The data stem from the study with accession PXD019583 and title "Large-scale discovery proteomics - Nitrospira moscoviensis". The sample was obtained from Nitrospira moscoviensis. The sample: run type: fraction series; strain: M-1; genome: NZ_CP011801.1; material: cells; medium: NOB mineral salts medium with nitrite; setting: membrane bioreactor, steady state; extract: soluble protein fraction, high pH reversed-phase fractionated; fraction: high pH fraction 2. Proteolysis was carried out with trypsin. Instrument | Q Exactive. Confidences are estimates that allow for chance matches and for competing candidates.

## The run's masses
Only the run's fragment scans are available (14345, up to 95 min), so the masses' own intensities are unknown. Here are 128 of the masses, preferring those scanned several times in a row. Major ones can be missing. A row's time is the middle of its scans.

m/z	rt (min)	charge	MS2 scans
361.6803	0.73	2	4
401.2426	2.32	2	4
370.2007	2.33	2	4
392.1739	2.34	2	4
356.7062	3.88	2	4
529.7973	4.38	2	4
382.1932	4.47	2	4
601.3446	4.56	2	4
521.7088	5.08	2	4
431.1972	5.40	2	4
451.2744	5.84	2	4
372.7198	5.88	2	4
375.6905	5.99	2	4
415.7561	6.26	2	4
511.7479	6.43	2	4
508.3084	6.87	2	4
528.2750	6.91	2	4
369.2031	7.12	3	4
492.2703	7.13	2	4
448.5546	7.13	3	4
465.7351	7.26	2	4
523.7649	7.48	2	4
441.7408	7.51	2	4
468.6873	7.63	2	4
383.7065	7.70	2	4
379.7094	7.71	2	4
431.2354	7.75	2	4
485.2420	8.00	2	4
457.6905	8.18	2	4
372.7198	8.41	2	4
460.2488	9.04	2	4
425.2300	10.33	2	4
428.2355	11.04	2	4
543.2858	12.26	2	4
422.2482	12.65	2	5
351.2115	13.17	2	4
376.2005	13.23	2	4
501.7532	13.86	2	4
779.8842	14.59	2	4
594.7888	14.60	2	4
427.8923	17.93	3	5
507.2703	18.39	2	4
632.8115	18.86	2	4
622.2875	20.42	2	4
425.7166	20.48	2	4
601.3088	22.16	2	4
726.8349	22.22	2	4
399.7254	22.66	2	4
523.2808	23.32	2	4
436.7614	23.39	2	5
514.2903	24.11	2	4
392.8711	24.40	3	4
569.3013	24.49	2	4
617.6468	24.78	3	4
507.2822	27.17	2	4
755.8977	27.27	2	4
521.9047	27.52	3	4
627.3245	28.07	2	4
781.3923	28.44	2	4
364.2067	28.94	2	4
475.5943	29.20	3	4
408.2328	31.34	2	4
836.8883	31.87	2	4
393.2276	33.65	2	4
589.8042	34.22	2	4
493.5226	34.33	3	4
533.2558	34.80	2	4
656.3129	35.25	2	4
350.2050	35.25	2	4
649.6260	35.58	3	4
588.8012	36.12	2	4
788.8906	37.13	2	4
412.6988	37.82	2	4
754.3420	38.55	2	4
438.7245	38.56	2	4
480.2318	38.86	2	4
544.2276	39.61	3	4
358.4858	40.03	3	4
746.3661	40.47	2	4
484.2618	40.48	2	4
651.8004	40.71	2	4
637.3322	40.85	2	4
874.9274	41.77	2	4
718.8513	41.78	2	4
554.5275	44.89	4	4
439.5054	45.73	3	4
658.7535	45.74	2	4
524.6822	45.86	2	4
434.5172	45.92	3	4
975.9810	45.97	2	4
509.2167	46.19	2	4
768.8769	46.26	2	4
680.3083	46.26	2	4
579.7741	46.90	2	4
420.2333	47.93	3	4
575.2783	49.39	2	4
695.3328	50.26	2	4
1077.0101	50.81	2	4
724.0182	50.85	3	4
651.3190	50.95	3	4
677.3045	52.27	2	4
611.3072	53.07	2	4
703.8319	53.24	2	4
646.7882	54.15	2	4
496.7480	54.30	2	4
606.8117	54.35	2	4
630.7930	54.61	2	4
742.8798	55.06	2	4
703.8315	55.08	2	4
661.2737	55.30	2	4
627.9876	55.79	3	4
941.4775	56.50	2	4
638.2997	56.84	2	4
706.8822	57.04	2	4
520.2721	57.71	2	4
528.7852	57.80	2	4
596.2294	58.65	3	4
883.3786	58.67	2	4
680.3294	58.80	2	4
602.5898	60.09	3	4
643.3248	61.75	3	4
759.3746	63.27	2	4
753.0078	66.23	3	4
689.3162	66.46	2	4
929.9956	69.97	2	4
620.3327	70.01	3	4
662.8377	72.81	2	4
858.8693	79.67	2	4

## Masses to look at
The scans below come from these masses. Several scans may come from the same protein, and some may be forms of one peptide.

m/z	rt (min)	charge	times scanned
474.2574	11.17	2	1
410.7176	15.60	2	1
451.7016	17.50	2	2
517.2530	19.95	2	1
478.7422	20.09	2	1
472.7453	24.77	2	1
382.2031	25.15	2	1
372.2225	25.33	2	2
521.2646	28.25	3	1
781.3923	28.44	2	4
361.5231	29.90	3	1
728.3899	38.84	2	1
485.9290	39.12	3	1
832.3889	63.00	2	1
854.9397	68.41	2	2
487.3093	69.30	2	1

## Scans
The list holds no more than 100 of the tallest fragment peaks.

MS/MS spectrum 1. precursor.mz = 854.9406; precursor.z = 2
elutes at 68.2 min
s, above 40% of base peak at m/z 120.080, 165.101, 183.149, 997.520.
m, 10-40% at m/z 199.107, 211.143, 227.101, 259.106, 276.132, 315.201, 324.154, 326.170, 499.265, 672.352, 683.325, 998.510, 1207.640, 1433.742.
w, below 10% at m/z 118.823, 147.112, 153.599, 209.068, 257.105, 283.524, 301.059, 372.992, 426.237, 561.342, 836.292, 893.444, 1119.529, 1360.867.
Proposed peptides:
1. FQPEPIPLDEVEPAK [90%]
Source protein: Glutamate synthase [NADPH] large chain (gltB, A0A0K2GHL8)
Explained peaks: immonium F 120.080, y1 147.112, internal PI-CO 183.149, internal PE-CO 199.107, internal PI 211.143, internal PE 227.101, b2-NH3 259.106, b2 276.132, y3 315.201, internal PEP 324.154, internal PLD 326.170, y9²⁺ 499.265, y6 672.352, y9 997.520, y11 1207.640, y13 1433.742

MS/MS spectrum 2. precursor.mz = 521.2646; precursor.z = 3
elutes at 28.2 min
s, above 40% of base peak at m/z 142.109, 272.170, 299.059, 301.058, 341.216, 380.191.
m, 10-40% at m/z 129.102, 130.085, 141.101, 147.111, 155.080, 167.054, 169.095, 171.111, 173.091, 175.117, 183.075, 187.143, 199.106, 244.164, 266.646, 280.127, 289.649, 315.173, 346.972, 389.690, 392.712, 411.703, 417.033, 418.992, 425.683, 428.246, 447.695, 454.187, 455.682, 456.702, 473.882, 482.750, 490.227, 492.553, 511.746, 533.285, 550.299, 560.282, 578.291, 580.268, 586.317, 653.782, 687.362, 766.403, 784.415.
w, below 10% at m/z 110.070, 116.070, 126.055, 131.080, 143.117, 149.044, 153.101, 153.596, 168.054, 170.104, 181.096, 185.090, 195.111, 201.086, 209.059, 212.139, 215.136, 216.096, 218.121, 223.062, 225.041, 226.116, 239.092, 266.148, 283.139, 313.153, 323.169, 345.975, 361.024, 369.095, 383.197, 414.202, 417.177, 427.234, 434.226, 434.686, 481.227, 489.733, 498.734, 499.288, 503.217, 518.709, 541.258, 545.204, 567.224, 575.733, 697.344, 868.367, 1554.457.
Proposed peptides:
1. EAPPAGGPTPTSASPPK [99%]
Source protein: Outer membrane protein beta-barrel domain-containing protein (NITMOv2_4554, A0A0K2GJ06)
Explained peaks: y1-H2O 129.102, y1-NH3 130.085, y1 147.111, y3²⁺ 171.111, a2 173.091, b2-H2O 183.075, b2 201.086, internal PAG 226.116, y2 244.164, internal APP 266.148, b3-H2O 280.127, internal PAGG 283.139, internal PPAG 323.169, y3 341.216, internal PPAGG 380.191, y8²⁺ 392.712, y4 428.246, y9-H2O²⁺ 434.226, y5 499.288, internal PTSASP 541.258, b7 580.268, y6 586.317, y7 687.362, y8-H2O 766.403, y8 784.415

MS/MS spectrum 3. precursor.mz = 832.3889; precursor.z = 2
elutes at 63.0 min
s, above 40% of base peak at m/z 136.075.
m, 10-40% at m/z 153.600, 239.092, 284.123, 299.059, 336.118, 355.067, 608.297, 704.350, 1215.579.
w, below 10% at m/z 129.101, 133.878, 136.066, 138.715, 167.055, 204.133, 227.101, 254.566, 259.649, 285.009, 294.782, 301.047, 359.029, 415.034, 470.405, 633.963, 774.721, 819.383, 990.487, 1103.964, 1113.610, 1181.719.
Proposed peptides:
1. DGYLPEGLDAQTAEGK [90%]
Source protein: Glutamate synthase [NADPH] large chain (gltB, A0A0K2GHL8)
Explained peaks: y1-H2O 129.101, immonium Y 136.075, y2 204.133, internal PE 227.101, internal PEG 284.123, b3 336.118, y12²⁺ 608.297, y7 704.350, y8 819.383, y12 1215.579

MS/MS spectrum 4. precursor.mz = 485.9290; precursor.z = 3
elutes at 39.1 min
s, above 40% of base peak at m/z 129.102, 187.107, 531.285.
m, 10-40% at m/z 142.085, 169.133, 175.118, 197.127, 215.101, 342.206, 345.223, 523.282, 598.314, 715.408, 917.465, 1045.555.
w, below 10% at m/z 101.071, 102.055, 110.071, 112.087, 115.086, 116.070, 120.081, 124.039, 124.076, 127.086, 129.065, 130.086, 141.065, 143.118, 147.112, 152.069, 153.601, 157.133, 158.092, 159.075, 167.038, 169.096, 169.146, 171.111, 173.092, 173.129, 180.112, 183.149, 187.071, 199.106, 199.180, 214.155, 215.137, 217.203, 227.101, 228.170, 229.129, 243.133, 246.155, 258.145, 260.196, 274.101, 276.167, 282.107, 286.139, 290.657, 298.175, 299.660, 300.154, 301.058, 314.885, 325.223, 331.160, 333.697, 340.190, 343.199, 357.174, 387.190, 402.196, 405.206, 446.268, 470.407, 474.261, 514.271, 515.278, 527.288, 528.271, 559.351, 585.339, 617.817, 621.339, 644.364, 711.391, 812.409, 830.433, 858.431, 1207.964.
Proposed peptides:
1. DVPVKSDAIGEVAR [99%]
Source protein: Glutamate synthase [NADPH] large chain (gltB, A0A0K2GHL8)
Explained peaks: immonium E 102.055, immonium R-NH3 112.087, internal IG-CO 143.118, y1-NH3 158.092, internal DA-CO 159.075, internal VP-CO 169.133, internal IG 171.111, y1 175.118, internal DA 187.071, a2 187.107, internal VP 197.127, b2 215.101, internal VK 228.170, y2-NH3 229.129, y2 246.155, internal SDA 274.101, internal GEV 286.139, internal DAI 300.154, internal PVK 325.223, internal KSD 331.160, y3 345.223, internal DAIG 357.174, internal KSDA 402.196, y4 474.261, y10-H2O²⁺ 514.271, y10²⁺ 523.282, y5 531.285, internal PVKSDA 598.314, y12²⁺ 621.339, y6 644.364, y7 715.408, b8 812.409, y8 830.433, y9 917.465, y10 1045.555

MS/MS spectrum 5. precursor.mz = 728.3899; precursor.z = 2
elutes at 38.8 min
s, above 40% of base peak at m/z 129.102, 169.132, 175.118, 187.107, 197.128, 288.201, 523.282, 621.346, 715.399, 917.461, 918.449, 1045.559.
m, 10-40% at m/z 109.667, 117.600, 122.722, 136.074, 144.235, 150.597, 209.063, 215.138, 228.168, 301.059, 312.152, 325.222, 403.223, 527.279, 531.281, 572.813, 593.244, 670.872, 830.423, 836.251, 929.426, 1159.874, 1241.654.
Same neutral mass as scan 4, in a different charge state and at about the same time. Shared peaks include scan 4's y1, y5, y7, y8, y9, y10, y10²⁺ and y12²⁺.
Proposed peptides:
1. DVPVKSDAIGEVAR [99%]
Source protein: Glutamate synthase [NADPH] large chain (gltB, A0A0K2GHL8)
Explained peaks: internal VP-CO 169.132, y1 175.118, a2 187.107, internal VP 197.128, internal VK 228.168, b3 312.152, internal PVK 325.222, y10²⁺ 523.282, internal PVKSD 527.279, y5 531.281, y11²⁺ 572.813, y12²⁺ 621.346, y13²⁺ 670.872, y7 715.399, y8 830.423, y9 917.461, y10 1045.559, y12 1241.654

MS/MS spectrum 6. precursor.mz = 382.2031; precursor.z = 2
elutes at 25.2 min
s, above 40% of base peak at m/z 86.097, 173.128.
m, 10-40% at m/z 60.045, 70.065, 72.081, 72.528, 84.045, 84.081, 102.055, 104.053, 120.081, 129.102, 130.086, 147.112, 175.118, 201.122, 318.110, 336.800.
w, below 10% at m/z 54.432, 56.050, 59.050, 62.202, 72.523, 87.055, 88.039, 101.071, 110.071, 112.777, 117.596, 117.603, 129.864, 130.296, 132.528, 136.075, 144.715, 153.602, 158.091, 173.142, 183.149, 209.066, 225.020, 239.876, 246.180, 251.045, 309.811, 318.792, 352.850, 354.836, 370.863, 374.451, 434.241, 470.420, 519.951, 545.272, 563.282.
Proposed peptides:
1. SLEGMVK [95%]
Source protein: Acetoacetate metabolism regulatory protein AtoC (atoC, A0A0K2GEA7)
Explained peaks: a1 60.045, immonium V 72.081, immonium E-H2O 84.045, immonium K-NH3 84.081, immonium L/I 86.097, immonium E 102.055, immonium M 104.053, y1-H2O 129.102, y1-NH3 130.086, y1 147.112, a2 173.128, b2 201.122, y2 246.180, internal EGM 318.110, y4 434.241, y5-H2O 545.272, y5 563.282

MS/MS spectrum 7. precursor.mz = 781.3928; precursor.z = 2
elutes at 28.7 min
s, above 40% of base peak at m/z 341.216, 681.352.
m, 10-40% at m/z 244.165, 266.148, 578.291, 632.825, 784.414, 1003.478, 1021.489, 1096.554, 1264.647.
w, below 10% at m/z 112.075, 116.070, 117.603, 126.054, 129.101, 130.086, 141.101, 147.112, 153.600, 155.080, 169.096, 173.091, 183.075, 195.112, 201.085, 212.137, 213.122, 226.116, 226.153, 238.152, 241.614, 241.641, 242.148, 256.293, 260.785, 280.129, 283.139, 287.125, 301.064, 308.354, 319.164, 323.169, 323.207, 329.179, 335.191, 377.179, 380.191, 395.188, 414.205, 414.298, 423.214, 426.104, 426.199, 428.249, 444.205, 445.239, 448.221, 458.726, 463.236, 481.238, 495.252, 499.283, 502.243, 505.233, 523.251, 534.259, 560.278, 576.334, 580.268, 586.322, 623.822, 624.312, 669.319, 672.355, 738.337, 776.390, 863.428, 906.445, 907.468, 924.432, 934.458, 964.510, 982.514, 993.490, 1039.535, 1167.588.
Same neutral mass as scan 2, in a different charge state and at about the same time. Recurring here: that scan's b7, y1, y2, y3, y4, y5, y6 and y8.
Proposed peptides:
1. EAPPAGGPTPTSASPPK [99%]
Source protein: Outer membrane protein beta-barrel domain-containing protein (NITMOv2_4554, A0A0K2GJ06)
Explained peaks: y1-H2O 129.101, y1-NH3 130.086, internal AP-CO 141.101, y1 147.112, internal GP 155.080, internal AP 169.096, a2 173.091, b2-H2O 183.075, internal PP 195.112, b2 201.085, internal PAG 226.116, y2-H2O 226.153, y2 244.165, internal APP 266.148, b3-H2O 280.129, internal PAGG 283.139, internal PPAG 323.169, y3-H2O 323.207, y3 341.216, b4-H2O 377.179, internal PPAGG 380.191, b4 395.188, y4 428.249, internal PTSAS 444.205, b5-H2O 448.221, internal PAGGPT 481.238, a6 495.252, y5 499.283, b6-H2O 505.233, b6 523.251, b7 580.268, y6 586.322, y14-H2O²⁺ 623.822, y14-NH3²⁺ 624.312, y14²⁺ 632.825, y15²⁺ 681.352, y8 784.414, y10-H2O 964.510, y10 982.514, y11 1039.535, y12 1096.554, y13 1167.588, y14 1264.647

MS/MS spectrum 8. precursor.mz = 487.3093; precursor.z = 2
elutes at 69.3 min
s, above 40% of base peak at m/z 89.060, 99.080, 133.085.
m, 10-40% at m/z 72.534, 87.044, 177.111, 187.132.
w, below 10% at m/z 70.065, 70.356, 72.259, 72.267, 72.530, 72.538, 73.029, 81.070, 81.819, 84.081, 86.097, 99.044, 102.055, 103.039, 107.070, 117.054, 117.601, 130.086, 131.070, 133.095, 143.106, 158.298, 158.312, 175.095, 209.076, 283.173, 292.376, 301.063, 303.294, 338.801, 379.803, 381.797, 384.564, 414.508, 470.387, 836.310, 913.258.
Proposed peptides: not identified

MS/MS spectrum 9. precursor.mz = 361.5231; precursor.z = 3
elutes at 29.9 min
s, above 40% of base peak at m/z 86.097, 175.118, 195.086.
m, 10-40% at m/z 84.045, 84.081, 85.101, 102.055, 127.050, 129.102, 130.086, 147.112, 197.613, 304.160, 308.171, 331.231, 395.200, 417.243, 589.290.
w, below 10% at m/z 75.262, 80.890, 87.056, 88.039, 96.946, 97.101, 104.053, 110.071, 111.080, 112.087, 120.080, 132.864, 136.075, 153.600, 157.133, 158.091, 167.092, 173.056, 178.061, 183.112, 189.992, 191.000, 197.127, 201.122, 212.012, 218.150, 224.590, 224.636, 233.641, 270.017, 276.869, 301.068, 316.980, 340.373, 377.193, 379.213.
Proposed peptides:
1. GHLSVGDLER [99%]
Source protein: lipopolysaccharide heptosyltransferase II (gmhB, A0A0K2GGF9)
Explained peaks: immonium E-H2O 84.045, immonium L/I 86.097, immonium D 88.039, immonium E 102.055, immonium H 110.071, immonium R-NH3 112.087, y1-NH3 158.091, a2 167.092, internal GD 173.056, y1 175.118, internal LS-H2O 183.112, b2 195.086, internal LS 201.122, y2 304.160, b3 308.171, b4-H2O 377.193, b4 395.200, y3 417.243, y5 589.290

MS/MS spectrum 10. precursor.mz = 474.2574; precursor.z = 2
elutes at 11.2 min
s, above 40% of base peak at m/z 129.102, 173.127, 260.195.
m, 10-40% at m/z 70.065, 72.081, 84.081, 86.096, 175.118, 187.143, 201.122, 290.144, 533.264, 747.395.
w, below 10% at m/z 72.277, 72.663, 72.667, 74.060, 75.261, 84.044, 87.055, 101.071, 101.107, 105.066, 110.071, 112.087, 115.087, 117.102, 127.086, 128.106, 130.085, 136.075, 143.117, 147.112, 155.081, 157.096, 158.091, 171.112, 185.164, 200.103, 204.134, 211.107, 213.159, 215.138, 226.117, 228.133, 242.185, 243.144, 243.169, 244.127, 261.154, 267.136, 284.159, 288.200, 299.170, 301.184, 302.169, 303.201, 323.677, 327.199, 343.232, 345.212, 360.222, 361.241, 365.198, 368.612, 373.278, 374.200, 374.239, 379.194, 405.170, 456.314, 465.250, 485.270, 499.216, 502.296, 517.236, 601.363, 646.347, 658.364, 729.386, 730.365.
Proposed peptides:
1. SITLKDDR [99%]
Source protein: Putative ABC transporter, periplasmic binding component, ATP-dependent toluene efflux transporter (yrbD, A0A0K2G8H8)
Explained peaks: immonium T 74.060, immonium K-NH3 84.081, immonium L/I 86.096, immonium K 101.107, immonium R-NH3 112.087, y1-NH3 158.091, a2 173.127, y1 175.118, b2 201.122, y4²⁺ 267.136, b3-H2O 284.159, y2 290.144, b3 302.169, y5²⁺ 323.677, internal TLK 343.232, y6-H2O²⁺ 365.198, y6²⁺ 374.200, y3 405.170, internal ITLK 456.314, parent-H2O²⁺ 465.250, y4 533.264, y5 646.347, y6-H2O 729.386, y6-NH3 730.365, y6 747.395

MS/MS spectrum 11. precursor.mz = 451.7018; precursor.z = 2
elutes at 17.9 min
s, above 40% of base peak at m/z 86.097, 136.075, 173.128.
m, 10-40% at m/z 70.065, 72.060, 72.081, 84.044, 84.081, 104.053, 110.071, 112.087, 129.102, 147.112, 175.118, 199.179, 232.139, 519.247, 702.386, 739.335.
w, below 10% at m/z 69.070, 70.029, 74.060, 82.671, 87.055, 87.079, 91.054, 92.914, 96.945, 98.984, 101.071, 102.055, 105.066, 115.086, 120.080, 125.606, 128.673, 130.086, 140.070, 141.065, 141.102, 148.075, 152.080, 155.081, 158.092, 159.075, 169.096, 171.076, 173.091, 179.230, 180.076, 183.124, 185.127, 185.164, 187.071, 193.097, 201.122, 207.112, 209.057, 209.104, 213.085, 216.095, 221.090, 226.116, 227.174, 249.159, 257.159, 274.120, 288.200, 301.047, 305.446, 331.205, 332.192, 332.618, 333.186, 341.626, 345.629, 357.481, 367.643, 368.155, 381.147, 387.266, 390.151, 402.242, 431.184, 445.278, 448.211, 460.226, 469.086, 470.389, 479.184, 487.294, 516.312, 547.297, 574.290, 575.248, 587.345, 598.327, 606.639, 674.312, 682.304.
Proposed peptides:
1. YGYATDGR [99%]
Source protein: lipopolysaccharide heptosyltransferase II (gmhB, A0A0K2GGF9)
Explained peaks: immonium T 74.060, immonium R-NH3 112.087, immonium Y 136.075, y1-NH3 158.092, y1 175.118, a2 193.097, y4-NH3²⁺ 216.095, b2 221.090, y2 232.139, y4-NH3 431.184, y4 448.211, y5 519.247, y6 682.304, y7 739.335

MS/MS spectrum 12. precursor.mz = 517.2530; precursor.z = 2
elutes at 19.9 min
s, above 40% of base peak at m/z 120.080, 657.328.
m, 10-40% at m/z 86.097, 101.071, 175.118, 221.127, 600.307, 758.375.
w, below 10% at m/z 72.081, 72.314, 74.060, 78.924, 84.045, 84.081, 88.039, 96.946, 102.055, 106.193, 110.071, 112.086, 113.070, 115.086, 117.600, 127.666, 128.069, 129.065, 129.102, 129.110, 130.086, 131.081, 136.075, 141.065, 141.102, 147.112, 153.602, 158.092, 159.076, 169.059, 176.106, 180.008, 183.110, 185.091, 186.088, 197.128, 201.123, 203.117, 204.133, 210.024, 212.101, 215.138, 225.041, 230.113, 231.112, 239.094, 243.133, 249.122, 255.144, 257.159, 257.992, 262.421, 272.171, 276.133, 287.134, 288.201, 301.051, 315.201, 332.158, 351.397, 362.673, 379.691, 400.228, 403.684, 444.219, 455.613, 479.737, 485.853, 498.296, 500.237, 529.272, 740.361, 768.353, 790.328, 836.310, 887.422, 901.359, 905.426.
Proposed peptides:
1. GAFTGAEQPR [99%]
Source protein: Acetoacetate metabolism regulatory protein AtoC (atoC, A0A0K2GEA7)
Explained peaks: immonium T 74.060, immonium E-H2O 84.045, a2 101.071, immonium E 102.055, immonium R-NH3 112.086, immonium F 120.080, b2 129.065, internal TG-CO 131.081, internal TG-H2O 141.065, y1-NH3 158.092, internal TG 159.076, y1 175.118, internal TGA-H2O 212.101, internal FT-CO 221.127, internal TGA 230.113, internal FT-H2O 231.112, internal FT 249.122, y2-NH3 255.144, y2 272.171, b3 276.133, y7²⁺ 379.691, y3 400.228, y8-H2O²⁺ 444.219, y9-H2O²⁺ 479.737, y4 529.272, y5 600.307, y6 657.328, y7-H2O 740.361, y7 758.375

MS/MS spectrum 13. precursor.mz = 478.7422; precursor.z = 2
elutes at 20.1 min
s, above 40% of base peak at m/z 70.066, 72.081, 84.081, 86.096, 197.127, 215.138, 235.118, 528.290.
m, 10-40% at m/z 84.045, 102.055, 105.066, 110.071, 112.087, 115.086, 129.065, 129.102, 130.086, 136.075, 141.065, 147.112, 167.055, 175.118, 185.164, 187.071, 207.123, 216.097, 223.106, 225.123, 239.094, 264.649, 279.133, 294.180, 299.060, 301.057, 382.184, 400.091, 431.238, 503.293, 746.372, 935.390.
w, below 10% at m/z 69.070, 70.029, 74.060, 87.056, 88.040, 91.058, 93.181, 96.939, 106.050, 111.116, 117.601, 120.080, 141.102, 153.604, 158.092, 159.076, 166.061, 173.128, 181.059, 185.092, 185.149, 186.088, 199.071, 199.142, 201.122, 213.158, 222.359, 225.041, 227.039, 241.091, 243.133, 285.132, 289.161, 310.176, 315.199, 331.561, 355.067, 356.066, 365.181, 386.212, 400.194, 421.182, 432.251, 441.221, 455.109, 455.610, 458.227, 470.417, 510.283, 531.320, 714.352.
Proposed peptides:
1. EIADPHFK [98%]
Source protein: Glutamate synthase [NADPH] large chain (gltB, A0A0K2GHL8)
Explained peaks: immonium P 70.066, immonium E-H2O 84.045, immonium K-NH3 84.081, immonium L/I 86.096, immonium D 88.040, a1 102.055, immonium H 110.071, immonium F 120.080, y1-H2O 129.102, y1-NH3 130.086, y1 147.112, a2 215.138, b2-H2O 225.123, b2 243.133, y4²⁺ 264.649, y2 294.180, internal PHF 382.184, internal ADPH 421.182, y3 431.238, y4-H2O 510.283, y4 528.290, y6 714.352

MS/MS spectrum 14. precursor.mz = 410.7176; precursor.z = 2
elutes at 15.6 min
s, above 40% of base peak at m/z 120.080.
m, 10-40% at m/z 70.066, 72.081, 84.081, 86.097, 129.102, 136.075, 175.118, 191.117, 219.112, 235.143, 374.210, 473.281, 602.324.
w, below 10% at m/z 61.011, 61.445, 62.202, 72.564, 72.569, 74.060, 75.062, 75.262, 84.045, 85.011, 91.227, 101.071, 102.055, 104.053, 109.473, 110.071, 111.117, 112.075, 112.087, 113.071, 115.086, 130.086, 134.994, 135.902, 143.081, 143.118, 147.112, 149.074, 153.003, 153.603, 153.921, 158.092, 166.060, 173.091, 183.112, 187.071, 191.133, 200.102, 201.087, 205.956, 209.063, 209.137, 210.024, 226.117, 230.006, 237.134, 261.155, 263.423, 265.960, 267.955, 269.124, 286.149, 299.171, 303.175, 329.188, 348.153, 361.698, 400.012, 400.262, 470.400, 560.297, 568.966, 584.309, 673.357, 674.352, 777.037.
Proposed peptides:
1. FAEVAQR [99%]
Source protein: lipopolysaccharide heptosyltransferase II (gmhB, A0A0K2GGF9)
Explained peaks: immonium V 72.081, immonium E-H2O 84.045, immonium Q 101.071, immonium E 102.055, immonium R-NH3 112.087, immonium F 120.080, y1-NH3 158.092, internal AE-CO 173.091, y1 175.118, a2 191.117, internal AQ 200.102, internal AE 201.087, b2 219.112, y2-NH3 286.149, internal VAQ 299.171, y2 303.175, b3 348.153, y3 374.210, y4 473.281, y5-H2O 584.309, y5 602.324, y6 673.357

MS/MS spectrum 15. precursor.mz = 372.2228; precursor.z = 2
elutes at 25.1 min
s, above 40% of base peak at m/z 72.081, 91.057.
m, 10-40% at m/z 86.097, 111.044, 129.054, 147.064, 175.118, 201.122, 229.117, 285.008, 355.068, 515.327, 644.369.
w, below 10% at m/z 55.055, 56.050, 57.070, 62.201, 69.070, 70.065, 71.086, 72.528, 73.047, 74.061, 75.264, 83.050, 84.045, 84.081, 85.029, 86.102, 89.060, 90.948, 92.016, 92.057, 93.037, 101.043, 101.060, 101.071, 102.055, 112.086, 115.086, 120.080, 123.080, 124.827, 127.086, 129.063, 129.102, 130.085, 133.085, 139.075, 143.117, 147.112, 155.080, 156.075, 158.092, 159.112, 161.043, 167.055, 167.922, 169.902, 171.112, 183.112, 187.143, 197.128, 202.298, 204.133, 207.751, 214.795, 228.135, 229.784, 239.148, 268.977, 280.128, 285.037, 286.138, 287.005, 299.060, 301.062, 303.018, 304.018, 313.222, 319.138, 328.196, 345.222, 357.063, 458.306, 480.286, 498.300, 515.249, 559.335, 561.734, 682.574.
Proposed peptides:
1. VEGIGIR [95%]
Source protein: Glutamate synthase [NADPH] large chain (gltB, A0A0K2GHL8)
Explained peaks: immonium V 72.081, immonium E-H2O 84.045, immonium L/I 86.097, immonium E 102.055, immonium R-NH3 112.086, internal GI-CO 143.117, y1-NH3 158.092, internal GI 171.112, y1 175.118, a2 201.122, internal GIG 228.135, b2 229.117, b3 286.138, y3-NH3 328.196, y3 345.222, y4 458.306, y5-NH3 498.300, y5 515.327, y6 644.369

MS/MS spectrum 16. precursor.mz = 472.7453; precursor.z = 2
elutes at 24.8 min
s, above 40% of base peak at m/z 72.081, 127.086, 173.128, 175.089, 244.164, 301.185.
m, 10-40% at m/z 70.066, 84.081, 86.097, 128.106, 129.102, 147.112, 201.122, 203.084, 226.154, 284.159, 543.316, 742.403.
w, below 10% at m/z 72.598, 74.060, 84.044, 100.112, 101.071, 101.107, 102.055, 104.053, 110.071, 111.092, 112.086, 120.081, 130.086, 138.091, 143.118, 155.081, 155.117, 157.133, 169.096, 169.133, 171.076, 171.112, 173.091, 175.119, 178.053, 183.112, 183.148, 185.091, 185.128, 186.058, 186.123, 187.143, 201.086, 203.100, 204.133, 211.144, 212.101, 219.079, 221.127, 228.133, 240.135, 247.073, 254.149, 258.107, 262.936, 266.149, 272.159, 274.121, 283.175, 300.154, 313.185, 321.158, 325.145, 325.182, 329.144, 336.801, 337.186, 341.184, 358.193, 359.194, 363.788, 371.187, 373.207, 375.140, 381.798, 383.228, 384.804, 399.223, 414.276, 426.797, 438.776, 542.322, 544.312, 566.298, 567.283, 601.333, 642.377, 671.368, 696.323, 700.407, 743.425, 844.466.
Proposed peptides:
1. AMAEAGLPGK [99%]
Source protein: GTP pyrophosphokinase (relA, A0A0K2GGB9)
Explained peaks: immonium P 70.066, immonium E-H2O 84.044, immonium K-NH3 84.081, immonium L/I 86.097, immonium K 101.107, immonium E 102.055, immonium M 104.053, y1-H2O 129.102, y1-NH3 130.086, y1 147.112, a2 175.089, y2-H2O 186.123, b2 203.084, y2 204.133, internal EAG 258.107, b3 274.121, y3-H2O 283.175, y3-NH3 284.159, y3 301.185, internal AEAG 329.144, internal EAGL 371.187, y6 542.322, y7 671.368, y8 742.403

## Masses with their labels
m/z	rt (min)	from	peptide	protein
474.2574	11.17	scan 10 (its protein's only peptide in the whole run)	SITLKDDR	yrbD (rests on one peptide)
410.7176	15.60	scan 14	FAEVAQR	gmhB
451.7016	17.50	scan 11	YGYATDGR	gmhB
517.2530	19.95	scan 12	GAFTGAEQPR	atoC
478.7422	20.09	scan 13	EIADPHFK	gltB
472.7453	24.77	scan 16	AMAEAGLPGK	relA
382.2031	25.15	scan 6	SLEGMVK	atoC
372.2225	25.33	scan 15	VEGIGIR	gltB
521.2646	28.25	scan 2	EAPPAGGPTPTSASPPK	Outer membrane protein beta-barrel domain-containing protein (A0A0K2GJ06)
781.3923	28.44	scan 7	EAPPAGGPTPTSASPPK	Outer membrane protein beta-barrel domain-containing protein (A0A0K2GJ06)
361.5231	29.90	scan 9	GHLSVGDLER	gmhB
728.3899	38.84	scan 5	DVPVKSDAIGEVAR	gltB
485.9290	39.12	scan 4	DVPVKSDAIGEVAR	gltB
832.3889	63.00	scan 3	DGYLPEGLDAQTAEGK	gltB
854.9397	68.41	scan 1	FQPEPIPLDEVEPAK	gltB
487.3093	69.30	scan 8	unlabelled	-

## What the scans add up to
- Scans 1, 3, 4, 5, 13 and 15: 5 peptides of Glutamate synthase [NADPH] large chain (gltB, A0A0K2GHL8). These scans cover residues 131-144, 581-588, 704-719, 770-776 and 860-874 of its 1506 residues.
- Scans 6 and 12: 2 peptides of Acetoacetate metabolism regulatory protein AtoC (atoC, A0A0K2GEA7). These scans cover residues 221-230 and 289-295 of its 458 residues.
- Scans 9, 11 and 14: 3 peptides of lipopolysaccharide heptosyltransferase II (gmhB, A0A0K2GGF9). These scans cover residues 126-133, 219-225 and 447-456 of its 594 residues.